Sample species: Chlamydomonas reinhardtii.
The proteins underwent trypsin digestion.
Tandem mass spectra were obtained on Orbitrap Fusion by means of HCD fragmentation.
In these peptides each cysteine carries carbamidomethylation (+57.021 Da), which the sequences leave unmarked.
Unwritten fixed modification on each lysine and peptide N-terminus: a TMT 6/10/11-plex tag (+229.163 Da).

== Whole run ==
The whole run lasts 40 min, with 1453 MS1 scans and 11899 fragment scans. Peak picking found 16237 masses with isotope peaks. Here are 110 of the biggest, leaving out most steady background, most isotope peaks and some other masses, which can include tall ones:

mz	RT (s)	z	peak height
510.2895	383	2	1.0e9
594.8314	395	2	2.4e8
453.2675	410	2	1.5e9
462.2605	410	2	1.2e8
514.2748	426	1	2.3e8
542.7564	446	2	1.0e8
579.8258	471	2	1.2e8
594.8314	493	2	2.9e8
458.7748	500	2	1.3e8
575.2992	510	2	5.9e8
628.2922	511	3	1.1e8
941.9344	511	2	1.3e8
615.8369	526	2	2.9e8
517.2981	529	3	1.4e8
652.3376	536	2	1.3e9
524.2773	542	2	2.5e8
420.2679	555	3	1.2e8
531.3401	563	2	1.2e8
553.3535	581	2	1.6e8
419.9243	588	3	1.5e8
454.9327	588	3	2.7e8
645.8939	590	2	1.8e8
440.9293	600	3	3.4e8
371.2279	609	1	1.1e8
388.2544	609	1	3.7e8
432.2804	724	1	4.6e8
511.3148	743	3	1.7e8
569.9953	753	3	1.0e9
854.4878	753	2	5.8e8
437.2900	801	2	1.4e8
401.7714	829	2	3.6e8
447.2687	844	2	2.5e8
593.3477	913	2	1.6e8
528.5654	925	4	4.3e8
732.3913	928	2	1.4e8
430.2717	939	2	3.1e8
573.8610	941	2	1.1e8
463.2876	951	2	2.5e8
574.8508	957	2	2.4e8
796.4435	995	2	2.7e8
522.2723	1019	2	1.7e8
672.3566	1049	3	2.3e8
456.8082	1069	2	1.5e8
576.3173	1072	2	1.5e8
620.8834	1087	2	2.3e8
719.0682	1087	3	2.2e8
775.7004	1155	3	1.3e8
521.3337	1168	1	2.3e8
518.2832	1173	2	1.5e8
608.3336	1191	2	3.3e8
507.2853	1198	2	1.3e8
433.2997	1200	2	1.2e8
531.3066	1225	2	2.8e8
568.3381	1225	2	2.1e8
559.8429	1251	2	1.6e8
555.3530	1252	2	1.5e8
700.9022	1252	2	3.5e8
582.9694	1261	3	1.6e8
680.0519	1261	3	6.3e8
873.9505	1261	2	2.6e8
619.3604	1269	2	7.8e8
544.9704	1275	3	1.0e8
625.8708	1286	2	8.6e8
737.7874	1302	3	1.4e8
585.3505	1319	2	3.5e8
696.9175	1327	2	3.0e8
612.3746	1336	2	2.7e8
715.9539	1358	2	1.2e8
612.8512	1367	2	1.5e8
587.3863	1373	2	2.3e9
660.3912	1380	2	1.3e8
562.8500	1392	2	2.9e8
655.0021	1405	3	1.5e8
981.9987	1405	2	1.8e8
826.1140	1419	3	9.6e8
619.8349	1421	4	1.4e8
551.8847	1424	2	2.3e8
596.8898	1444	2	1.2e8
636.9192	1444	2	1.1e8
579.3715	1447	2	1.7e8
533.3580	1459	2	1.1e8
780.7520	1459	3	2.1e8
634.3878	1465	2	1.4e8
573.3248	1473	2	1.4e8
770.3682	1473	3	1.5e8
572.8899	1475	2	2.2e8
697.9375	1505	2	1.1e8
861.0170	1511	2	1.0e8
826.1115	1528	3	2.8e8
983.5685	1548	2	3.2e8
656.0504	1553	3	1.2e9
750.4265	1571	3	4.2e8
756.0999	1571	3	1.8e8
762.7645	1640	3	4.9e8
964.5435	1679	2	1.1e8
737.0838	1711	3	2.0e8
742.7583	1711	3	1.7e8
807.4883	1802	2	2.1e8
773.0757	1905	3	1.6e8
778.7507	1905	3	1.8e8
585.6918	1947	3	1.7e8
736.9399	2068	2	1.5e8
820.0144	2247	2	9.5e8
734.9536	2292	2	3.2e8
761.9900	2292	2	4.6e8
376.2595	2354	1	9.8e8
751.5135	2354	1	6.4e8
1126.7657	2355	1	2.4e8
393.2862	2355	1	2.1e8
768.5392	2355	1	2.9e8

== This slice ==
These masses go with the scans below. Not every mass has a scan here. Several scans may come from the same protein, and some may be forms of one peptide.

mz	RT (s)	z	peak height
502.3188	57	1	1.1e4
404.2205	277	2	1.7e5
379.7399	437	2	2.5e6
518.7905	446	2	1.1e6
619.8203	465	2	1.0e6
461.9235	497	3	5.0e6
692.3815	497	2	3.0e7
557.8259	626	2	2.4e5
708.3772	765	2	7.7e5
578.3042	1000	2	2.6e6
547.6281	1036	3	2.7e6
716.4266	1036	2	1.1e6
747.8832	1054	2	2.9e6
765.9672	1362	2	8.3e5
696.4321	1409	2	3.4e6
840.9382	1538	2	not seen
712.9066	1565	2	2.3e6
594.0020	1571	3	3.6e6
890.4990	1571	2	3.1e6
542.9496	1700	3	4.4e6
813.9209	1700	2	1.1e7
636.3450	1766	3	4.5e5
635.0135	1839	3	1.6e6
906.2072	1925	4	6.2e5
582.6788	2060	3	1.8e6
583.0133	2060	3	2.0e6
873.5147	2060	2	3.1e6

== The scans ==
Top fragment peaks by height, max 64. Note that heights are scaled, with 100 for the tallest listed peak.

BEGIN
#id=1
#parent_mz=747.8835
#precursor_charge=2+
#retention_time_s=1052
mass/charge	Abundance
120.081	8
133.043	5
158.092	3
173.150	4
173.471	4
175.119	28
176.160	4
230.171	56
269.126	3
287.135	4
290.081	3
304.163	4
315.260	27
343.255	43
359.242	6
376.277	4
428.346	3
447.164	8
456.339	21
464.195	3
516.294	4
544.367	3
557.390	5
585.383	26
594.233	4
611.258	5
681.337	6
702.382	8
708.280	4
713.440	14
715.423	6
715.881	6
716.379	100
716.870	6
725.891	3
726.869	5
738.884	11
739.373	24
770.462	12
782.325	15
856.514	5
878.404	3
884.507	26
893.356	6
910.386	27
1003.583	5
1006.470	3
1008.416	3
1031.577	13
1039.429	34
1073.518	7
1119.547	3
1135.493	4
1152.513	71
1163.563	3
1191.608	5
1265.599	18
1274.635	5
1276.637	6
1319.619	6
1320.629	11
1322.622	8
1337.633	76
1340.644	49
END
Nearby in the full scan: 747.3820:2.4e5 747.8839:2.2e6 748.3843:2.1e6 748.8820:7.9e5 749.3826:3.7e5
Annotation: imm. F = 120.081 | imm. C(cam) = 133.043 | y1-NH3 = 158.092 | y1 = 175.119 | cleaved tag = 230.171 | y2-NH3 = 287.135 | internal CE = 290.081 | y2 = 304.163 | a1 = 315.260 | b1 = 343.255 | a2 = 428.346 | y3-NH3 = 447.164 | b2 = 456.339 | y3 = 464.195 | a3 = 557.390 | b3 = 585.383 | y4-NH3 = 594.233 | y4 = 611.258 | y5-NH3 = 708.280 | b4 = 713.440 | precursor-H2O(2+) = 738.884 | precursor-NH3(2+) = 739.373 | b5 = 770.462 | y6 = 782.325 | a6 = 856.514 | b6 = 884.507 | y7-NH3 = 893.356 | y7 = 910.386 | a7 = 1003.583 | b7 = 1031.577 | y8 = 1039.429 | y9-NH3 = 1135.493 | y9 = 1152.513 | b8 = 1191.608
Match: IIEQGNFCER
P(correct): 0.99

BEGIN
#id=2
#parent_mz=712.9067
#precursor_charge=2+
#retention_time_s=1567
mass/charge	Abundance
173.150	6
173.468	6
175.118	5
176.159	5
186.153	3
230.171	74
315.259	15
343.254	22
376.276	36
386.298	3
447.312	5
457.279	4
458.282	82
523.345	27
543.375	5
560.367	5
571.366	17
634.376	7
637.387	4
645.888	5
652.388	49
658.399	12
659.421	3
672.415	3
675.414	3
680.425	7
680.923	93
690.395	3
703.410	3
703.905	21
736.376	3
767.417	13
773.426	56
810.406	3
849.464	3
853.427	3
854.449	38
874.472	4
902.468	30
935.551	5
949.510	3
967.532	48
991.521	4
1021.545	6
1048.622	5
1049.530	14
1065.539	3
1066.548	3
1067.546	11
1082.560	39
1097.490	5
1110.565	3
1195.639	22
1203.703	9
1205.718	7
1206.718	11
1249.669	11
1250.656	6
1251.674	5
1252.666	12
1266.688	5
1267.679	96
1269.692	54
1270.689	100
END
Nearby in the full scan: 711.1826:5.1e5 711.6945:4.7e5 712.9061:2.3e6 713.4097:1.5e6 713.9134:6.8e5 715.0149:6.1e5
Annotation: cleaved tag = 230.171 | a1 = 315.259 | b1 = 343.254 | y1 = 376.276 | b2 = 458.282 | y2 = 523.345 | a3 = 543.375 | b3 = 571.366 | y3-H2O = 634.376 | y3 = 652.388 | b4 = 658.399 | precursor-H2O(2+) = 703.905 | y4 = 767.417 | b5 = 773.426 | y5 = 854.449 | a6 = 874.472 | b6 = 902.468 | y6 = 967.532 | a7 = 1021.545 | b7 = 1049.530 | y7-NH3 = 1065.539 | y7-NH3 isotope = 1066.548 | y7 = 1082.560
Match: LDISDEFK
P(correct): 0.99

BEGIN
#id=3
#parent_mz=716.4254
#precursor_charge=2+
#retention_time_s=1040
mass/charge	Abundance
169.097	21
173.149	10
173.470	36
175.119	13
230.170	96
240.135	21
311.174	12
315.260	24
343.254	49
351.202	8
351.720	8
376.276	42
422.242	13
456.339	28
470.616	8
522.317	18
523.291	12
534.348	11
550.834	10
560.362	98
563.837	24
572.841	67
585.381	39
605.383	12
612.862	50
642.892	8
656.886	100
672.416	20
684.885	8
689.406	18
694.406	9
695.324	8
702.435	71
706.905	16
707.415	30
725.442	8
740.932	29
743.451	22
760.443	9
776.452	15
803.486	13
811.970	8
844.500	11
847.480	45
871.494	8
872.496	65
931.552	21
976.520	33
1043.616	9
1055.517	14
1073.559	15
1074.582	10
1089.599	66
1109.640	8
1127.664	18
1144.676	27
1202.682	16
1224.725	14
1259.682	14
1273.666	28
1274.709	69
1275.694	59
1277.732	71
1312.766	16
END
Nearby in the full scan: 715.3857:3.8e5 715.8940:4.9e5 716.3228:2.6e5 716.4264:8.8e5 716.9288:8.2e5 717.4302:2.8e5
Annotation: cleaved tag = 230.170 | a1 = 315.260 | b1 = 343.254 | y1 = 376.276 | b2 = 456.339 | y3 = 560.362 | b3 = 585.381 | b4 = 672.416 | y4 = 689.406 | precursor-H2O(2+) = 707.415 | b5-H2O = 725.442 | b5 = 743.451 | y5 = 760.443 | a6 = 844.500 | y6 = 847.480 | b6 = 872.496 | y7 = 976.520 | y8 = 1089.599
Match: IIESAEPSK
P(correct): 0.99

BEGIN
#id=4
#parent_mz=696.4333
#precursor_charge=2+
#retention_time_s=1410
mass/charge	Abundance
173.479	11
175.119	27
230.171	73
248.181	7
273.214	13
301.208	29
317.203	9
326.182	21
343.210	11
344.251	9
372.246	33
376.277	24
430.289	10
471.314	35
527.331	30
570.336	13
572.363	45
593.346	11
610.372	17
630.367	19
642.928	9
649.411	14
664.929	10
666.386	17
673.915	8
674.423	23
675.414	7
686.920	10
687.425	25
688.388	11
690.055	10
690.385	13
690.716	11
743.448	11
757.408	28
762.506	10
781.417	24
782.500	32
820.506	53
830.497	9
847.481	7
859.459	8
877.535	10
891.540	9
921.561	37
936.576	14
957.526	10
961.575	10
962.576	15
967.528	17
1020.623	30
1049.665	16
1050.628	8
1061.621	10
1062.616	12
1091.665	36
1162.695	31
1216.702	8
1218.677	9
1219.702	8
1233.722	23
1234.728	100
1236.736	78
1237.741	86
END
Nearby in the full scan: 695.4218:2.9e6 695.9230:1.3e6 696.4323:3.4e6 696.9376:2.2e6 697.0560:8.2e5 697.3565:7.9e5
Annotation: y1 = 175.119 | cleaved tag = 230.171 | a1 = 273.214 | b1 = 301.208 | y3-NH3 = 326.182 | y3 = 343.210 | a2 = 344.251 | b2 = 372.246 | b3 = 471.314 | b4 = 572.363 | y6-NH3 = 593.346 | y6 = 610.372 | precursor-H2O(2+) = 687.425 | b6 = 782.500 | y8 = 820.506 | y9 = 921.561 | b8 = 936.576 | y10 = 1020.623 | b9 = 1049.665 | y11 = 1091.665
Match: AAVTPLPGLPAR
P(correct): 0.99

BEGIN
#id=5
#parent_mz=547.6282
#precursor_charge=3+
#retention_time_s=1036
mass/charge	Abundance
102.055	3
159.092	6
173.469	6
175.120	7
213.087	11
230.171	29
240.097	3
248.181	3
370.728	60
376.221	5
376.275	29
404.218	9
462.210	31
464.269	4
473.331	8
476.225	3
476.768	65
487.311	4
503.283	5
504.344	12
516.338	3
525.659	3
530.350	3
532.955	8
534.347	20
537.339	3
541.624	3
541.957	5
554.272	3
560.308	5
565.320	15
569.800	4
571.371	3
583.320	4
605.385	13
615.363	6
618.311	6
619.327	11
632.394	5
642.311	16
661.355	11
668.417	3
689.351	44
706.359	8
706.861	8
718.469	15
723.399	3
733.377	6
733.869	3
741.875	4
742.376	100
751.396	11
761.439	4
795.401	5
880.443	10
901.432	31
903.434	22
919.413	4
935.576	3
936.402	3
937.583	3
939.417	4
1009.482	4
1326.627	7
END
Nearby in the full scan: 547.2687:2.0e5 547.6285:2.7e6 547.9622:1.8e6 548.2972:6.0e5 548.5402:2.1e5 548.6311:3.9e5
Annotation: imm. E = 102.055 | imm. W = 159.092 | cleaved tag = 230.171 | y1 = 376.275 | b2 = 464.269 | y2-NH3 = 487.311 | y2 = 504.344 | precursor-H2O(3+) = 541.624 | precursor-NH3(3+) = 541.957 | b3 = 565.320 | y3-NH3 = 615.363 | y3 = 632.394 | a4 = 723.399 | b4-H2O = 733.377 | b4 = 751.396 | y4 = 761.439 | b5 = 880.443 | b6 = 1009.482
Match: YATWEEQQK
P(correct): 0.99

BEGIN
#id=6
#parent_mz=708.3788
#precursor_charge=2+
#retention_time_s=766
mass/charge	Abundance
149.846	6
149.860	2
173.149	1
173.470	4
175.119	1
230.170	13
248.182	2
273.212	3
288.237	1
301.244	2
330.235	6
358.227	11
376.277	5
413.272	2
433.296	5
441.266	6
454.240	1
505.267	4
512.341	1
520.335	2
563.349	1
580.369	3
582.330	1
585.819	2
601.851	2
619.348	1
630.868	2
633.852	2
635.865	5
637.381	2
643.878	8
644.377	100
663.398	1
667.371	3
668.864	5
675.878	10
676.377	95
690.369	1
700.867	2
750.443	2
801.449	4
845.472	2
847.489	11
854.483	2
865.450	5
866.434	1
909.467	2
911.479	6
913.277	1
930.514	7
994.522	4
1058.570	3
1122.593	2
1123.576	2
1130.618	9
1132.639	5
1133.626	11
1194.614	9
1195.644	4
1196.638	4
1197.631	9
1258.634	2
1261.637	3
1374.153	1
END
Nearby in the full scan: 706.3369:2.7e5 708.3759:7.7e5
Annotation: cleaved tag = 230.170 | a1 = 330.235 | b1 = 358.227 | y1 = 376.277 | y2 = 433.296 | b2-CH4SO = 441.266 | b2 = 505.267 | y3-NH3 = 563.349 | y3 = 580.369 | y4-CH4SO = 663.398 | precursor-CH4SO(2+) = 676.377 | y6-CH4SO = 847.489 | y6 = 911.479 | y7-CH4SO = 994.522
Match: QM[Oxidation]PSM[Oxidation]FGK
P(correct): 0.45
Other possibilities: other - 0.55

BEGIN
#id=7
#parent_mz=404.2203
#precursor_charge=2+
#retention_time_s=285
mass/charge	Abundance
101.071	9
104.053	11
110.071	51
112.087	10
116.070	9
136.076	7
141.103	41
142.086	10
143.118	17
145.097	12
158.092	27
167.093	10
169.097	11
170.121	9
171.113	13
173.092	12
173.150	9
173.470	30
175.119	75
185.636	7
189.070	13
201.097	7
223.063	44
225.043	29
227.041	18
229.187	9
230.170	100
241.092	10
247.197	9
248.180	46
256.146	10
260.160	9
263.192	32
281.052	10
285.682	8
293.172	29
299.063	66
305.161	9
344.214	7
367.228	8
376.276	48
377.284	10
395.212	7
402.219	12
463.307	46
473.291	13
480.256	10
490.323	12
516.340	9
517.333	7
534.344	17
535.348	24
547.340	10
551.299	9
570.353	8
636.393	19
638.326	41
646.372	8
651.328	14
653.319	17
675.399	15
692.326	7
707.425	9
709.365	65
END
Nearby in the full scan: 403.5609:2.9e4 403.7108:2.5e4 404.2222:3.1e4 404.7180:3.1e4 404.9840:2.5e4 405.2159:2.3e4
Annotation: none
Match: no confident match

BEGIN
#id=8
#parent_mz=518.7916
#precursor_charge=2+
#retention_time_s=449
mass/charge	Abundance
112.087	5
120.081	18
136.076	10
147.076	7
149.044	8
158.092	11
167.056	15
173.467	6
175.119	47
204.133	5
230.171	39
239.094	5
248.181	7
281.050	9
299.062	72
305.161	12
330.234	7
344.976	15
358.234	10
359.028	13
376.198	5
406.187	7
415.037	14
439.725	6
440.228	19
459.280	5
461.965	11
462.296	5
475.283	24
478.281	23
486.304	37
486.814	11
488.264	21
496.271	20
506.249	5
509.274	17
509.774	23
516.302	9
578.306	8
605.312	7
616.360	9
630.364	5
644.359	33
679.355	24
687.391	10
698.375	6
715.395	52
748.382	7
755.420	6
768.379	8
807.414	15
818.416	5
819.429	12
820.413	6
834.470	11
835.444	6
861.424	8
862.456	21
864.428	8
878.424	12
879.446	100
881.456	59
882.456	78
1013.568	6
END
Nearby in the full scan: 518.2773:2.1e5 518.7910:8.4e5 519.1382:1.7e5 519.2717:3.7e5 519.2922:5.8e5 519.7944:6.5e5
Annotation: imm. R-NH3 = 112.087 | imm. F = 120.081 | y1-NH3 = 158.092 | y1 = 175.119 | cleaved tag = 230.171 | y2-NH3 = 305.161 | a1 = 330.234 | b1 = 358.234 | y3-NH3 = 376.198 | b2 = 459.280 | b3 = 516.302 | y5 = 578.306 | a4 = 616.360 | b4 = 644.359 | y6 = 679.355 | b5-NH3 = 698.375 | b5 = 715.395 | a6 = 834.470 | b6 = 862.456
Match: QTGQAFR
P(correct): 0.98

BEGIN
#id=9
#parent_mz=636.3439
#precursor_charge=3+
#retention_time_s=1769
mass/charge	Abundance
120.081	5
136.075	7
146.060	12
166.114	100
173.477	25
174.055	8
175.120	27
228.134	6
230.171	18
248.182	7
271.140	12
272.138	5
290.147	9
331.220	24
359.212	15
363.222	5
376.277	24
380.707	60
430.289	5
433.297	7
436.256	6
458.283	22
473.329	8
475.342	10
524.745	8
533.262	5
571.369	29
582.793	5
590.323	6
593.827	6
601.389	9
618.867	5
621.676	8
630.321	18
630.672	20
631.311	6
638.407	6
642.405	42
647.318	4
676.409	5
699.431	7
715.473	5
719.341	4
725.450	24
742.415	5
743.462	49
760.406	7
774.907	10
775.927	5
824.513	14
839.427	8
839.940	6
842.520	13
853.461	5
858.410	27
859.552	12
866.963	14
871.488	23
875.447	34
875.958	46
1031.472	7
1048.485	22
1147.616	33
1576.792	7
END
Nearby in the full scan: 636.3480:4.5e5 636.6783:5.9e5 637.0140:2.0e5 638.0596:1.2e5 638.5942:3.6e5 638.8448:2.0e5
Annotation: y2(2+) = 166.114 | y1 = 175.120 | cleaved tag = 230.171 | y4-NH3(2+) = 272.138 | y2 = 331.220 | b1 = 359.212 | y6(2+) = 380.707 | a2 = 430.289 | b2 = 458.283 | y8-NH3(2+) = 524.745 | y8(2+) = 533.262 | b3 = 571.369 | y9(2+) = 582.793 | precursor-NH3(3+) = 630.672 | b4 = 642.405 | y5 = 647.318 | b5-H2O = 725.450 | b5 = 743.462 | y6 = 760.406 | y13(2+) = 774.907 | b6-H2O = 824.513 | b6 = 842.520 | y7-NH3 = 858.410 | b13(2+) = 866.963 | y7 = 875.447 | y8-NH3 = 1048.485 | b8 = 1147.616 | b12 = 1576.792
Match: EVLATVW[Trp->Kynurenin]DLSNDRR
P(correct): 0.90

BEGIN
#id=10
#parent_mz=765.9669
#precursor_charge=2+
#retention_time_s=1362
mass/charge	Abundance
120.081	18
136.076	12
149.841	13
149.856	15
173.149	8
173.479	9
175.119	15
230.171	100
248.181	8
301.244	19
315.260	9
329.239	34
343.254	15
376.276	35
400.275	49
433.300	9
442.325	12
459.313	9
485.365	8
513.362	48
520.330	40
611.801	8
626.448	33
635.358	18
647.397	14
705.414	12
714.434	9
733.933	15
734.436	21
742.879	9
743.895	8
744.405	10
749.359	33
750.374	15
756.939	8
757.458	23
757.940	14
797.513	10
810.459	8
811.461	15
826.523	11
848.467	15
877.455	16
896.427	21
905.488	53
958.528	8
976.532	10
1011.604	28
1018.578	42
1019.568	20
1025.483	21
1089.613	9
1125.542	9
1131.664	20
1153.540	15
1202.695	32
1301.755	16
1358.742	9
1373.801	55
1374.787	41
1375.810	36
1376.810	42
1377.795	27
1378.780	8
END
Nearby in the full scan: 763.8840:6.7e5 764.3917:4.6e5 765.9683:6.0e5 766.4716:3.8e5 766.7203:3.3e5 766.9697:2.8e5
Annotation: cleaved tag = 230.171 | a1 = 301.244 | b1 = 329.239 | y1 = 376.276 | b2 = 400.275 | y2 = 433.300 | a3 = 485.365 | b3 = 513.362 | y3 = 520.330 | b4 = 626.448 | y4 = 635.358 | y5 = 734.436 | precursor-NH3(2+) = 757.458 | b6 = 797.513 | y6 = 848.467 | y7 = 905.488 | b8 = 1011.604 | y8 = 1018.578 | y9 = 1131.664 | y10 = 1202.695
Match: VAIIGNVDSGK
P(correct): 0.99

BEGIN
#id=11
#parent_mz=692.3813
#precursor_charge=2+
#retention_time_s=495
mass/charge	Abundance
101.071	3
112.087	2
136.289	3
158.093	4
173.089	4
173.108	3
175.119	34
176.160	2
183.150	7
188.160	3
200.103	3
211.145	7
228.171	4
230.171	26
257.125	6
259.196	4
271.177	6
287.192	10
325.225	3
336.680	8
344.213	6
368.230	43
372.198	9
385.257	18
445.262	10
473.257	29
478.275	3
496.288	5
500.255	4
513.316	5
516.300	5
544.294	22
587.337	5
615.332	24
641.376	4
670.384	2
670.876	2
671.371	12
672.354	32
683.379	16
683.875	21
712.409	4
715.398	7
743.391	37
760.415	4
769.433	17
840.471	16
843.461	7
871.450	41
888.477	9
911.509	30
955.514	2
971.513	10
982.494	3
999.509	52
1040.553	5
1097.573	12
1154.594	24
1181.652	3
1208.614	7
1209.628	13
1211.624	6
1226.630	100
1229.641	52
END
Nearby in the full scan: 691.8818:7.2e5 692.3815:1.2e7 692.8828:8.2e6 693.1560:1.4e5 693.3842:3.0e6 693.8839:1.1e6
Annotation: imm. Q = 101.071 | imm. R-NH3 = 112.087 | y1-NH3 = 158.093 | y1 = 175.119 | internal PL-CO = 183.150 | internal AQ = 200.103 | internal PL = 211.145 | cleaved tag = 230.171 | internal QQ = 257.125 | a1 = 259.196 | y2-NH3 = 271.177 | b1 = 287.192 | b2 = 344.213 | y3-NH3 = 368.230 | y3 = 385.257 | a3 = 445.262 | b3 = 473.257 | y4-NH3 = 496.288 | y4 = 513.316 | a4 = 516.300 | b4 = 544.294 | a5 = 587.337 | b5 = 615.332 | y5 = 641.376 | b6 = 672.354 | precursor-H2O(2+) = 683.379 | precursor-NH3(2+) = 683.875 | y6 = 712.409 | a7 = 715.398 | b7 = 743.391 | y7 = 769.433 | y8 = 840.471 | b8 = 871.450 | y9 = 911.509 | a9 = 971.513 | b9 = 999.509 | y10 = 1040.553 | y11 = 1097.573
Match: GGEAAGAQQPLR
P(correct): 0.99

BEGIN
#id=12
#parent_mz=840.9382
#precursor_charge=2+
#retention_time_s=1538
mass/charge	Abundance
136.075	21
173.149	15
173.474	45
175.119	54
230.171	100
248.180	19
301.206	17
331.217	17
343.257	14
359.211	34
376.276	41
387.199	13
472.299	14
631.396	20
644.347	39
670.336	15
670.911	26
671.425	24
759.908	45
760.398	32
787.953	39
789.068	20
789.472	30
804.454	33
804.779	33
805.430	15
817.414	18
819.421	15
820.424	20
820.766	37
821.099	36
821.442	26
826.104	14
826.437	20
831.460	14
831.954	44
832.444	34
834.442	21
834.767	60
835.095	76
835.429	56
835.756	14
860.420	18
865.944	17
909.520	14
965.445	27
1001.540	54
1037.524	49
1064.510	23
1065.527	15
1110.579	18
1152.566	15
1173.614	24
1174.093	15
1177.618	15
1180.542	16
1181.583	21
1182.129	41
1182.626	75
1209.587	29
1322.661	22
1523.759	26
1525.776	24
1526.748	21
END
Annotation: y1 = 175.119 | cleaved tag = 230.171 | a1 = 331.217 | b1 = 359.211 | b2 = 472.299 | b4 = 644.347 | b7 = 965.445 | y9 = 1037.524 | b8 = 1064.510 | y10 = 1152.566 | b9 = 1177.618 | y11 = 1209.587 | y12 = 1322.661
Match: EIGDASM[Dioxidation]VLSLER
P(correct): 0.85
Other possibilities: other - 0.15

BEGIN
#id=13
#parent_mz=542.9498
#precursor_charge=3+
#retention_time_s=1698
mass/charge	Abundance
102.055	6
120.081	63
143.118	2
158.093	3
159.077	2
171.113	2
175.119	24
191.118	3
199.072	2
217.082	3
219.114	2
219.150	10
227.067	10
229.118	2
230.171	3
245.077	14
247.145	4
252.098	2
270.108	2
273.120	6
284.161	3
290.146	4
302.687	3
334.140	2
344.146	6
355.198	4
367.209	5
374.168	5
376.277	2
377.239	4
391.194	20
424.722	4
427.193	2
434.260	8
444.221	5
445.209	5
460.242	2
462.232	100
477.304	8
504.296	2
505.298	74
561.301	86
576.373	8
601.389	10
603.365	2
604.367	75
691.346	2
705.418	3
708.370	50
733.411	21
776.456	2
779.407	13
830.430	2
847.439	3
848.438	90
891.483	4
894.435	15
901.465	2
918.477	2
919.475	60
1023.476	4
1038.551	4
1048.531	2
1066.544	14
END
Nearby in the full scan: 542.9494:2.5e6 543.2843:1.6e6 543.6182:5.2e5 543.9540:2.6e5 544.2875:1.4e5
Annotation: imm. E = 102.055 | imm. F = 120.081 | internal AV-CO = 143.118 | y1-NH3 = 158.093 | internal AV = 171.113 | y1 = 175.119 | internal AF-CO = 191.118 | internal TD-H2O = 199.072 | internal TD = 217.082 | internal AF = 219.114 | internal FV-CO = 219.150 | internal ED-H2O = 227.067 | internal VE = 229.118 | cleaved tag = 230.171 | internal ED = 245.077 | internal FV = 247.145 | y2-NH3 = 273.120 | y2 = 290.146 | internal DAF = 334.140 | internal VED = 344.146 | y3-NH3 = 374.168 | b1 = 377.239 | y3 = 391.194 | b2 = 434.260 | y4-H2O = 444.221 | y4-NH3 = 445.209 | y4 = 462.232 | a3 = 477.304 | b3 = 505.298 | y5 = 561.301 | a4 = 576.373 | b4 = 604.367 | y6-NH3 = 691.346 | a5 = 705.418 | y6 = 708.370 | b5 = 733.411 | y7 = 779.407 | b6-H2O = 830.430 | b6 = 848.438 | a7 = 891.483 | y8 = 894.435 | b7-H2O = 901.465 | b7 = 919.475 | y9 = 1023.476 | a8 = 1038.551 | b8-H2O = 1048.531 | b8 = 1066.544
Match: FGAVEDAFVATDR
P(correct): 0.99

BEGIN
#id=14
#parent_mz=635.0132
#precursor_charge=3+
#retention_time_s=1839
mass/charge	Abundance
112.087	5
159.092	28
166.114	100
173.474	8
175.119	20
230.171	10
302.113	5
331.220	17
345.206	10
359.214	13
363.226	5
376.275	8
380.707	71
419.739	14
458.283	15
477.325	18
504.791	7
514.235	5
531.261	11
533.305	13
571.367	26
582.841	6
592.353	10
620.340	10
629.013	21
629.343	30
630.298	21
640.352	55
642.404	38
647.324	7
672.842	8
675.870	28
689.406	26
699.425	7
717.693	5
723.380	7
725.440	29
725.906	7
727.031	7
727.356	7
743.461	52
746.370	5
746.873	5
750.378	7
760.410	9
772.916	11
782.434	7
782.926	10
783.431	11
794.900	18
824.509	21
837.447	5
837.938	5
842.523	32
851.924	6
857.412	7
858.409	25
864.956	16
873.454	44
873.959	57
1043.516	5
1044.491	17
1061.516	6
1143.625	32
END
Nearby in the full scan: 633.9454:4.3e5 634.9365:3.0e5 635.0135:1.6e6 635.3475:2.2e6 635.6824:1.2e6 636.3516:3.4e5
Relative to scan 9, the neutral mass is about 3.99 Da lighter. Recurring here: that scan's b4, b6, y1, y2, y2(2+), y5, y6 and y6(2+). Moved by the same mass, divided by the ion's charge: scan 9's b8 to 1143.625, b13(2+) to 864.956, y8(2+) to 531.261, y13(2+) to 772.916.
Annotation: imm. R-NH3 = 112.087 | imm. W = 159.092 | y2(2+) = 166.114 | y1 = 175.119 | cleaved tag = 230.171 | internal WD = 302.113 | y2 = 331.220 | b1 = 359.214 | y6(2+) = 380.707 | b2 = 458.283 | y8(2+) = 531.261 | b3 = 571.367 | precursor-H2O(3+) = 629.013 | precursor-NH3(3+) = 629.343 | y5-NH3 = 630.298 | b4 = 642.404 | y5 = 647.324 | y12(2+) = 723.380 | b5-H2O = 725.440 | y6 = 760.410 | y13(2+) = 772.916 | b6-H2O = 824.509 | b6 = 842.523 | y7-NH3 = 858.409 | b13(2+) = 864.956 | y8-NH3 = 1044.491 | y8 = 1061.516 | b8 = 1143.625
Match: EVLATVWDLSNDRR
P(correct): 0.99

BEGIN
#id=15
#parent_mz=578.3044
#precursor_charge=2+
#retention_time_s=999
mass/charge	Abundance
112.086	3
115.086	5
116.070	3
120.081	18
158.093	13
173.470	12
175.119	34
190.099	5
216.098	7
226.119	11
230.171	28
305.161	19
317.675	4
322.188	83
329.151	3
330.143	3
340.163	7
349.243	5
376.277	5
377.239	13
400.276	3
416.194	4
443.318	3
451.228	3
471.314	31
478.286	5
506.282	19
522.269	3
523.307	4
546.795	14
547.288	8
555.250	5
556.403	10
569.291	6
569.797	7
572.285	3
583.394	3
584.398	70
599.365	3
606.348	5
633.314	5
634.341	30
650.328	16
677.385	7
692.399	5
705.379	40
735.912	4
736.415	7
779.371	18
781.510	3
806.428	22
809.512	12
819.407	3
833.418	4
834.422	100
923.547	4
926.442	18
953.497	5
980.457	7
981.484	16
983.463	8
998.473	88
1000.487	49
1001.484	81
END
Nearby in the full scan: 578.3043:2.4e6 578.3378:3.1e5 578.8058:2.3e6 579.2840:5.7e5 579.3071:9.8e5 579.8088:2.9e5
Annotation: imm. R-NH3 = 112.086 | imm. F = 120.081 | y1-NH3 = 158.093 | y1 = 175.119 | cleaved tag = 230.171 | y2-NH3 = 305.161 | y2 = 322.188 | a1 = 349.243 | b1 = 377.239 | y3 = 451.228 | a2 = 478.286 | b2 = 506.282 | y4 = 522.269 | precursor-NH3(2+) = 569.797 | a3 = 606.348 | b3 = 634.341 | y5 = 650.328 | a4 = 677.385 | b4 = 705.379 | y6 = 779.371 | a5 = 806.428 | b5 = 834.422 | a6 = 953.497 | b6 = 981.484
Match: FEQAEFR
P(correct): 0.99

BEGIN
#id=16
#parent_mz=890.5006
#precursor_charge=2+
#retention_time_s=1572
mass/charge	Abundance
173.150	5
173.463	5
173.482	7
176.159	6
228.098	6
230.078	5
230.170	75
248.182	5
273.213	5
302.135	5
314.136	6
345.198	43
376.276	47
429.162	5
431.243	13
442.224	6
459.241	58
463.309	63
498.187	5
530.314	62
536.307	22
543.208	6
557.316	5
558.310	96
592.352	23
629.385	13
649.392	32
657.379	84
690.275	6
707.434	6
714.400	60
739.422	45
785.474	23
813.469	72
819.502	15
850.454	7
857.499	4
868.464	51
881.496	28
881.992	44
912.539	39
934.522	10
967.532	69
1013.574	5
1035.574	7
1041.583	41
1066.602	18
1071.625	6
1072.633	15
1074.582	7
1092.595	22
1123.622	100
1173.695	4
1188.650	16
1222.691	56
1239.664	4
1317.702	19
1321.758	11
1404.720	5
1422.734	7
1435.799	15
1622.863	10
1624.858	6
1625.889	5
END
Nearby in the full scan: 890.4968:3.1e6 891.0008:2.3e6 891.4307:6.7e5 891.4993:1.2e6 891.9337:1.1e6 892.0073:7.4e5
Annotation: cleaved tag = 230.170 | b1 = 345.198 | y1 = 376.276 | a2 = 431.243 | b2 = 459.241 | y2 = 463.309 | a3 = 530.314 | b3 = 558.310 | y3 = 592.352 | a4 = 629.385 | b4 = 657.379 | b5 = 714.400 | y4 = 739.422 | a6 = 785.474 | b6 = 813.469 | y5-H2O = 850.454 | y5 = 868.464 | precursor-H2O(2+) = 881.496 | precursor-NH3(2+) = 881.992 | b7 = 912.539 | y6 = 967.532 | b8 = 1041.583 | y7 = 1066.602 | y8 = 1123.622 | b9 = 1188.650 | y9 = 1222.691 | b10 = 1317.702 | y10 = 1321.758 | b11 = 1404.720 | y11 = 1435.799
Match: DNVVGVVEFESK
P(correct): 0.99

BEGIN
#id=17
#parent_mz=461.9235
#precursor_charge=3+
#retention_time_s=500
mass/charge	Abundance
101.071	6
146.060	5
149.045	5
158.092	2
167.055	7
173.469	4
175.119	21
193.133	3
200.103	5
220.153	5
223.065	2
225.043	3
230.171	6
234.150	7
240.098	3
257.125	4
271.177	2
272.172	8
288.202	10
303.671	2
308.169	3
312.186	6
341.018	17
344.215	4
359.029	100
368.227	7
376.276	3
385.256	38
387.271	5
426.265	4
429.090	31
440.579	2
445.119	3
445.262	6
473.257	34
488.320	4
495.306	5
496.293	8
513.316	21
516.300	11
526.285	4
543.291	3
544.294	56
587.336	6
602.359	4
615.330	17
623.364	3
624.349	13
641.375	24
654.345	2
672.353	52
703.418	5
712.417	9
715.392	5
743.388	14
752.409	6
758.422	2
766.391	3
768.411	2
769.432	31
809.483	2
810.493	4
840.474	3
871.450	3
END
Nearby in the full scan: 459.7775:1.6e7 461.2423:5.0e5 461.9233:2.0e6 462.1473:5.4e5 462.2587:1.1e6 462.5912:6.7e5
The same neutral mass as scan 11, in a different charge state and at about the same time. Shared peaks include scan 11's b8, y1, y3, y4, y5, y6, y7 and y8.
Annotation: imm. Q = 101.071 | y1-NH3 = 158.092 | y1 = 175.119 | y3(2+) = 193.133 | internal AQ = 200.103 | cleaved tag = 230.171 | internal QQ = 257.125 | y2-NH3 = 271.177 | y2 = 288.202 | b2 = 344.215 | y3-NH3 = 368.227 | y3 = 385.256 | a3 = 445.262 | b3 = 473.257 | y4-H2O = 495.306 | y4-NH3 = 496.293 | y4 = 513.316 | a4 = 516.300 | b4-H2O = 526.285 | b4 = 544.294 | a5 = 587.336 | b5 = 615.330 | y5-NH3 = 624.349 | y5 = 641.375 | b6-H2O = 654.345 | b6 = 672.353 | y6 = 712.417 | a7 = 715.392 | b7 = 743.388 | y7-NH3 = 752.409 | y7 = 769.432 | y8 = 840.474 | b8 = 871.450
Match: GGEAAGAQQPLR
P(correct): 0.99

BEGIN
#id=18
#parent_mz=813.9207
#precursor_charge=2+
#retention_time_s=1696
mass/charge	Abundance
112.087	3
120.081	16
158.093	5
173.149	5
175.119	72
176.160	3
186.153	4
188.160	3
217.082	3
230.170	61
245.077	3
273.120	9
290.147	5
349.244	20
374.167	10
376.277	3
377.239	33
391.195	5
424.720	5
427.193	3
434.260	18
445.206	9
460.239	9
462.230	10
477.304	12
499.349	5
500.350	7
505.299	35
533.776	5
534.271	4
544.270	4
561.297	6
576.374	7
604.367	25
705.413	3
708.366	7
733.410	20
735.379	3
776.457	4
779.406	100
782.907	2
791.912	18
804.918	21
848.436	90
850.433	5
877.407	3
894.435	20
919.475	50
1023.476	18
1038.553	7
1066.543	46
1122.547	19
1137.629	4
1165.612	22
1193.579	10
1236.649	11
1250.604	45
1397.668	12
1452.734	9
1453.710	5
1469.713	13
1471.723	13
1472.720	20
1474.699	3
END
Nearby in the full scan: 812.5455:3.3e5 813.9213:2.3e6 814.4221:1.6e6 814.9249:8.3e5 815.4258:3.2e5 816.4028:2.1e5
The same neutral mass as scan 13, in a different charge state and at about the same time. Recurring here: that scan's y2, y3, y4, y5, y6, y7, y8 and y9.
Annotation: imm. R-NH3 = 112.087 | imm. F = 120.081 | y1-NH3 = 158.093 | y1 = 175.119 | internal TD = 217.082 | cleaved tag = 230.170 | internal ED = 245.077 | y2-NH3 = 273.120 | y2 = 290.147 | a1 = 349.244 | y3-NH3 = 374.167 | b1 = 377.239 | y3 = 391.195 | b2 = 434.260 | y4-NH3 = 445.206 | y4 = 462.230 | a3 = 477.304 | b3 = 505.299 | y5-NH3 = 544.270 | y5 = 561.297 | a4 = 576.374 | b4 = 604.367 | a5 = 705.413 | y6 = 708.366 | b5 = 733.410 | y7 = 779.406 | precursor-H2O(2+) = 804.918 | b6 = 848.436 | y8-NH3 = 877.407 | y8 = 894.435 | b7 = 919.475 | y9 = 1023.476 | a8 = 1038.553 | b8 = 1066.543 | y10 = 1122.547 | b9 = 1165.612 | y11 = 1193.579 | b10 = 1236.649 | y12 = 1250.604 | b12 = 1452.734
Match: FGAVEDAFVATDR
P(correct): 0.99

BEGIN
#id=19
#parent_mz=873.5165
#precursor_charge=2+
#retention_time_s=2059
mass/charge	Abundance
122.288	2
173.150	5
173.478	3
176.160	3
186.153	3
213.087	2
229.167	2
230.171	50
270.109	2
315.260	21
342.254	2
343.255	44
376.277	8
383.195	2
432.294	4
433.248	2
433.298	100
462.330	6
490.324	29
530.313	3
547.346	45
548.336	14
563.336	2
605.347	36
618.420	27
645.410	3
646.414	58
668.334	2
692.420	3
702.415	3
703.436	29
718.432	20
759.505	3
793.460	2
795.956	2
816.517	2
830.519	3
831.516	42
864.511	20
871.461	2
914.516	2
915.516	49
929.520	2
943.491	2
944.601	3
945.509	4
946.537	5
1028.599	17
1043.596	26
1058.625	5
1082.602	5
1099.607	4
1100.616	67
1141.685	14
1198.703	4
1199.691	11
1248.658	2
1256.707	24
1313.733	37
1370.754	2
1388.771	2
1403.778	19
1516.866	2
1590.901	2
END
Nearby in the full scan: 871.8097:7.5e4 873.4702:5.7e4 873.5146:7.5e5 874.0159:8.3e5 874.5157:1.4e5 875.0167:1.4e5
Annotation: internal PD = 213.087 | cleaved tag = 230.171 | internal GPD = 270.109 | a1 = 315.260 | b1 = 343.255 | y1 = 376.277 | internal GPDL = 383.195 | y2 = 433.298 | a2 = 462.330 | b2 = 490.324 | y3-H2O = 530.313 | b3 = 547.346 | y4 = 605.347 | a4 = 618.420 | b4 = 646.414 | b5 = 703.436 | y5 = 718.432 | y6 = 831.516 | precursor-H2O(2+) = 864.511 | b7 = 915.516 | y7-NH3 = 929.520 | y7 = 946.537 | b8 = 1028.599 | y8 = 1043.596 | y9-H2O = 1082.602 | y9 = 1100.616 | b9 = 1141.685 | b10 = 1198.703 | y10 = 1199.691 | y11 = 1256.707 | b11 = 1313.733 | b12 = 1370.754 | y12 = 1403.778
Match: LFGVGPDLLGDGK
P(correct): 0.99

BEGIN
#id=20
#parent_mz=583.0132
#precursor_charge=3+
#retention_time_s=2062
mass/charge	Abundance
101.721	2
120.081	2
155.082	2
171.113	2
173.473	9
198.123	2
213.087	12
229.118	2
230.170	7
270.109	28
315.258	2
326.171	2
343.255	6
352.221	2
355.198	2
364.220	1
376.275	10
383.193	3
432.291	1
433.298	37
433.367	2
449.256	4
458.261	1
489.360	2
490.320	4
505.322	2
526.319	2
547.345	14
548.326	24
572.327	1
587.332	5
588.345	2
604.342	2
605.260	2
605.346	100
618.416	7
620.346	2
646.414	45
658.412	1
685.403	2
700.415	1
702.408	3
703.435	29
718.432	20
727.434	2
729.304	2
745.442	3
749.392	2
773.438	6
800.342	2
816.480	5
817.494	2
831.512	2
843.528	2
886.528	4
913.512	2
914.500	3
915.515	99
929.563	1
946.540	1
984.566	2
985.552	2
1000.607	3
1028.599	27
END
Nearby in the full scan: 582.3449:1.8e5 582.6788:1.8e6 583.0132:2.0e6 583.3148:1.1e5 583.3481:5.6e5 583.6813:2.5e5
Annotation: imm. F = 120.081 | internal GP = 155.082 | internal LG = 171.113 | internal PD = 213.087 | internal DL = 229.118 | cleaved tag = 230.170 | internal GPD = 270.109 | a1 = 315.258 | internal PDL = 326.171 | b1 = 343.255 | y1 = 376.275 | internal GPDL = 383.193 | y2 = 433.298 | b2 = 490.320 | b3 = 547.345 | y3 = 548.326 | y4-H2O = 587.332 | y4 = 605.346 | a4 = 618.416 | y11-NH3(2+) = 620.346 | b4 = 646.414 | y5-H2O = 700.415 | b5 = 703.435 | y5 = 718.432 | y6 = 831.512 | b7 = 915.515 | y7 = 946.540 | a8 = 1000.607 | b8 = 1028.599
Match: LFGVGPDLLGDGK picked at isotope +1
P(correct): 0.99

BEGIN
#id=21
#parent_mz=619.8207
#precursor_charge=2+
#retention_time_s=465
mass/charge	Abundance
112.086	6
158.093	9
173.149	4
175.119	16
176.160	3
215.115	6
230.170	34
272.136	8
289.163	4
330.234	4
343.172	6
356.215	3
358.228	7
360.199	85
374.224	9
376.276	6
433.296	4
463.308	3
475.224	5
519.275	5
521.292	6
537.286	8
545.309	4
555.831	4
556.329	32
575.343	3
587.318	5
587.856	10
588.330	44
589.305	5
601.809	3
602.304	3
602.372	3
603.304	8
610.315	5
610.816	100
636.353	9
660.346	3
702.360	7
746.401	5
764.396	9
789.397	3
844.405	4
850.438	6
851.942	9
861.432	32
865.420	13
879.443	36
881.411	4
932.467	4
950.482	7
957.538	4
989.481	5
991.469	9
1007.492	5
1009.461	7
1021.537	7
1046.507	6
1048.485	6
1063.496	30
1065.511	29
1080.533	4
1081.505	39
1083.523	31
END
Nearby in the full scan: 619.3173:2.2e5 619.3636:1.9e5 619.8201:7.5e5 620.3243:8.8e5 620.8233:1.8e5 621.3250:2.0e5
Annotation: imm. R-NH3 = 112.086 | y1-NH3 = 158.093 | y1 = 175.119 | cleaved tag = 230.170 | a2 = 330.234 | b2 = 358.228 | b3 = 521.292 | y4 = 589.305 | precursor-H2O(2+) = 610.816 | y6 = 881.411 | b7-H2O = 1046.507
Match: GAYEREER
P(correct): 0.60
Other possibilities: other - 0.40

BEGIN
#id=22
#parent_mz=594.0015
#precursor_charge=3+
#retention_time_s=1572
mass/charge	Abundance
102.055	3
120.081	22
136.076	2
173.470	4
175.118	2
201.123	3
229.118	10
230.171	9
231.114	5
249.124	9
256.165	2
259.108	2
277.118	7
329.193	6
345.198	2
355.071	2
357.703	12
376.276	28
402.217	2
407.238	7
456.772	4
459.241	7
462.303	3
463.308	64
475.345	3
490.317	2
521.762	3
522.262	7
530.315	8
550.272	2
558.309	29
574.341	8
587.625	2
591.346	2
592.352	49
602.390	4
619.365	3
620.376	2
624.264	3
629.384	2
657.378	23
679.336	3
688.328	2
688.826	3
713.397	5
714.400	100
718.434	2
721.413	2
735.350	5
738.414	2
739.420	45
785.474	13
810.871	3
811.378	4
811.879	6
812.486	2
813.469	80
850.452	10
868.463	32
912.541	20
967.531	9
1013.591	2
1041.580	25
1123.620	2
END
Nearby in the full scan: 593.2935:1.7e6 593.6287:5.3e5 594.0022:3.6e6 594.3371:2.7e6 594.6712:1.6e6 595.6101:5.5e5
The same neutral mass as scan 16, in a different charge state and at about the same time. Recurring here: scan 16's b8, y1, y2, y3, y4, y5, y6 and y8.
Annotation: imm. E = 102.055 | imm. F = 120.081 | internal VE-CO = 201.123 | internal VE = 229.118 | cleaved tag = 230.171 | internal EF-CO = 249.124 | internal VVG = 256.165 | internal EF-H2O = 259.108 | internal EF = 277.118 | b1 = 345.198 | y1 = 376.276 | b2 = 459.241 | y2 = 463.308 | a3 = 530.315 | b3 = 558.309 | y3-H2O = 574.341 | y3 = 592.352 | a4 = 629.384 | b4 = 657.378 | b5 = 714.400 | y4-H2O = 721.413 | y4 = 739.420 | a6 = 785.474 | b6 = 813.469 | y5-H2O = 850.452 | y5 = 868.463 | b7 = 912.541 | y6 = 967.531 | a8 = 1013.591 | b8 = 1041.580 | y8 = 1123.620
Match: DNVVGVVEFESK
P(correct): 0.99

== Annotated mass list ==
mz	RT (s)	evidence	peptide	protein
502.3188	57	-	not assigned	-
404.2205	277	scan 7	not assigned	-
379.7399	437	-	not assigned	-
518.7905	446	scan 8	QTGQAFR	Fibrocystin-L (A0A2K3DA82)
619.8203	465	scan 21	GAYEREER (uncertain)	-
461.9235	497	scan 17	GGEAAGAQQPLR	RRM domain-containing protein (A8J8W6)
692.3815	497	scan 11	GGEAAGAQQPLR	RRM domain-containing protein (A8J8W6)
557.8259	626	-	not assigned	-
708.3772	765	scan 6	QM[Oxidation]PSM[Oxidation]FGK (only a guess)	Uncharacterized protein (A0A2K3DMQ6), if the peptide is right
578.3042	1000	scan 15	FEQAEFR	Fibrocystin-L (A0A2K3DA82)
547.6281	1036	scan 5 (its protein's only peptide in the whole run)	YATWEEQQK	Crooked neck protein (A0A2K3CXZ4) (rests on one peptide)
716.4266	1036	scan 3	IIESAEPSK	Protein MEMO1 (A0A2K3E1W3)
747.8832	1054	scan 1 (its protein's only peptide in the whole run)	IIEQGNFCER	Uncharacterized protein (A0A2K3DV42) (rests on one peptide)
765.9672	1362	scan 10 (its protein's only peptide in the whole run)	VAIIGNVDSGK	Elongation factor Tu, chloroplastic (A0A2K3DWB3) (rests on one peptide)
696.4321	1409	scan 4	AAVTPLPGLPAR	Protein MEMO1 (A0A2K3E1W3)
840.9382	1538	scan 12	EIGDASM[Dioxidation]VLSLER	IFT144
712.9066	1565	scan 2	LDISDEFK	Uncharacterized protein (A0A2K3DMQ6)
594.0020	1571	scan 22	DNVVGVVEFESK	RRM domain-containing protein (A8J8W6)
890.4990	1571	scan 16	DNVVGVVEFESK	RRM domain-containing protein (A8J8W6)
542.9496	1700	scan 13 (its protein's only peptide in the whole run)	FGAVEDAFVATDR	RRM domain-containing protein (A0A2K3DDE6) (rests on one peptide)
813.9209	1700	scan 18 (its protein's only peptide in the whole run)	FGAVEDAFVATDR	RRM domain-containing protein (A0A2K3DDE6) (rests on one peptide)
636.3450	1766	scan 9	EVLATVW[Trp->Kynurenin]DLSNDRR	Uncharacterized protein (A0A2K3DMQ6)
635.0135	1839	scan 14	EVLATVWDLSNDRR	Uncharacterized protein (A0A2K3DMQ6)
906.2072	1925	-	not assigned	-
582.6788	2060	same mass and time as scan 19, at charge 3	LFGVGPDLLGDGK	IFT144
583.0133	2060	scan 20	LFGVGPDLLGDGK picked at isotope +1	IFT144
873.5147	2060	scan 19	LFGVGPDLLGDGK	IFT144

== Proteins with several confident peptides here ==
- Scans 2, 9 and 14: 2 peptides of Uncharacterized protein (CHLRE_06g260950v5, A0A2K3DMQ6). These scans cover residues 40-53 and 378-385 of its 590 residues. Scan 6 may belong here too.
- Scans 3 and 4: 2 peptides of Protein MEMO1 (CHLRE_02g096200v5, A0A2K3E1W3). These scans cover residues 30-41 and 219-227 of its 291 residues.
- Scans 8 and 15: 2 peptides of Fibrocystin-L (CHLRE_10g436800v5, A0A2K3DA82). These scans cover residues 2621-2634 of its 5102 residues.
- Scans 11, 16, 17 and 22: 2 peptides of RRM domain-containing protein (CHLRE_06g278239v5, A8J8W6). These scans cover residues 110-121 and 170-181 of its 320 residues.
- Scans 12, 19 and 20: 2 peptides of Intraflagellar transport protein 144 (IFT144, A9XPA7). These scans cover residues 4-16 and 710-722 of its 1367 residues.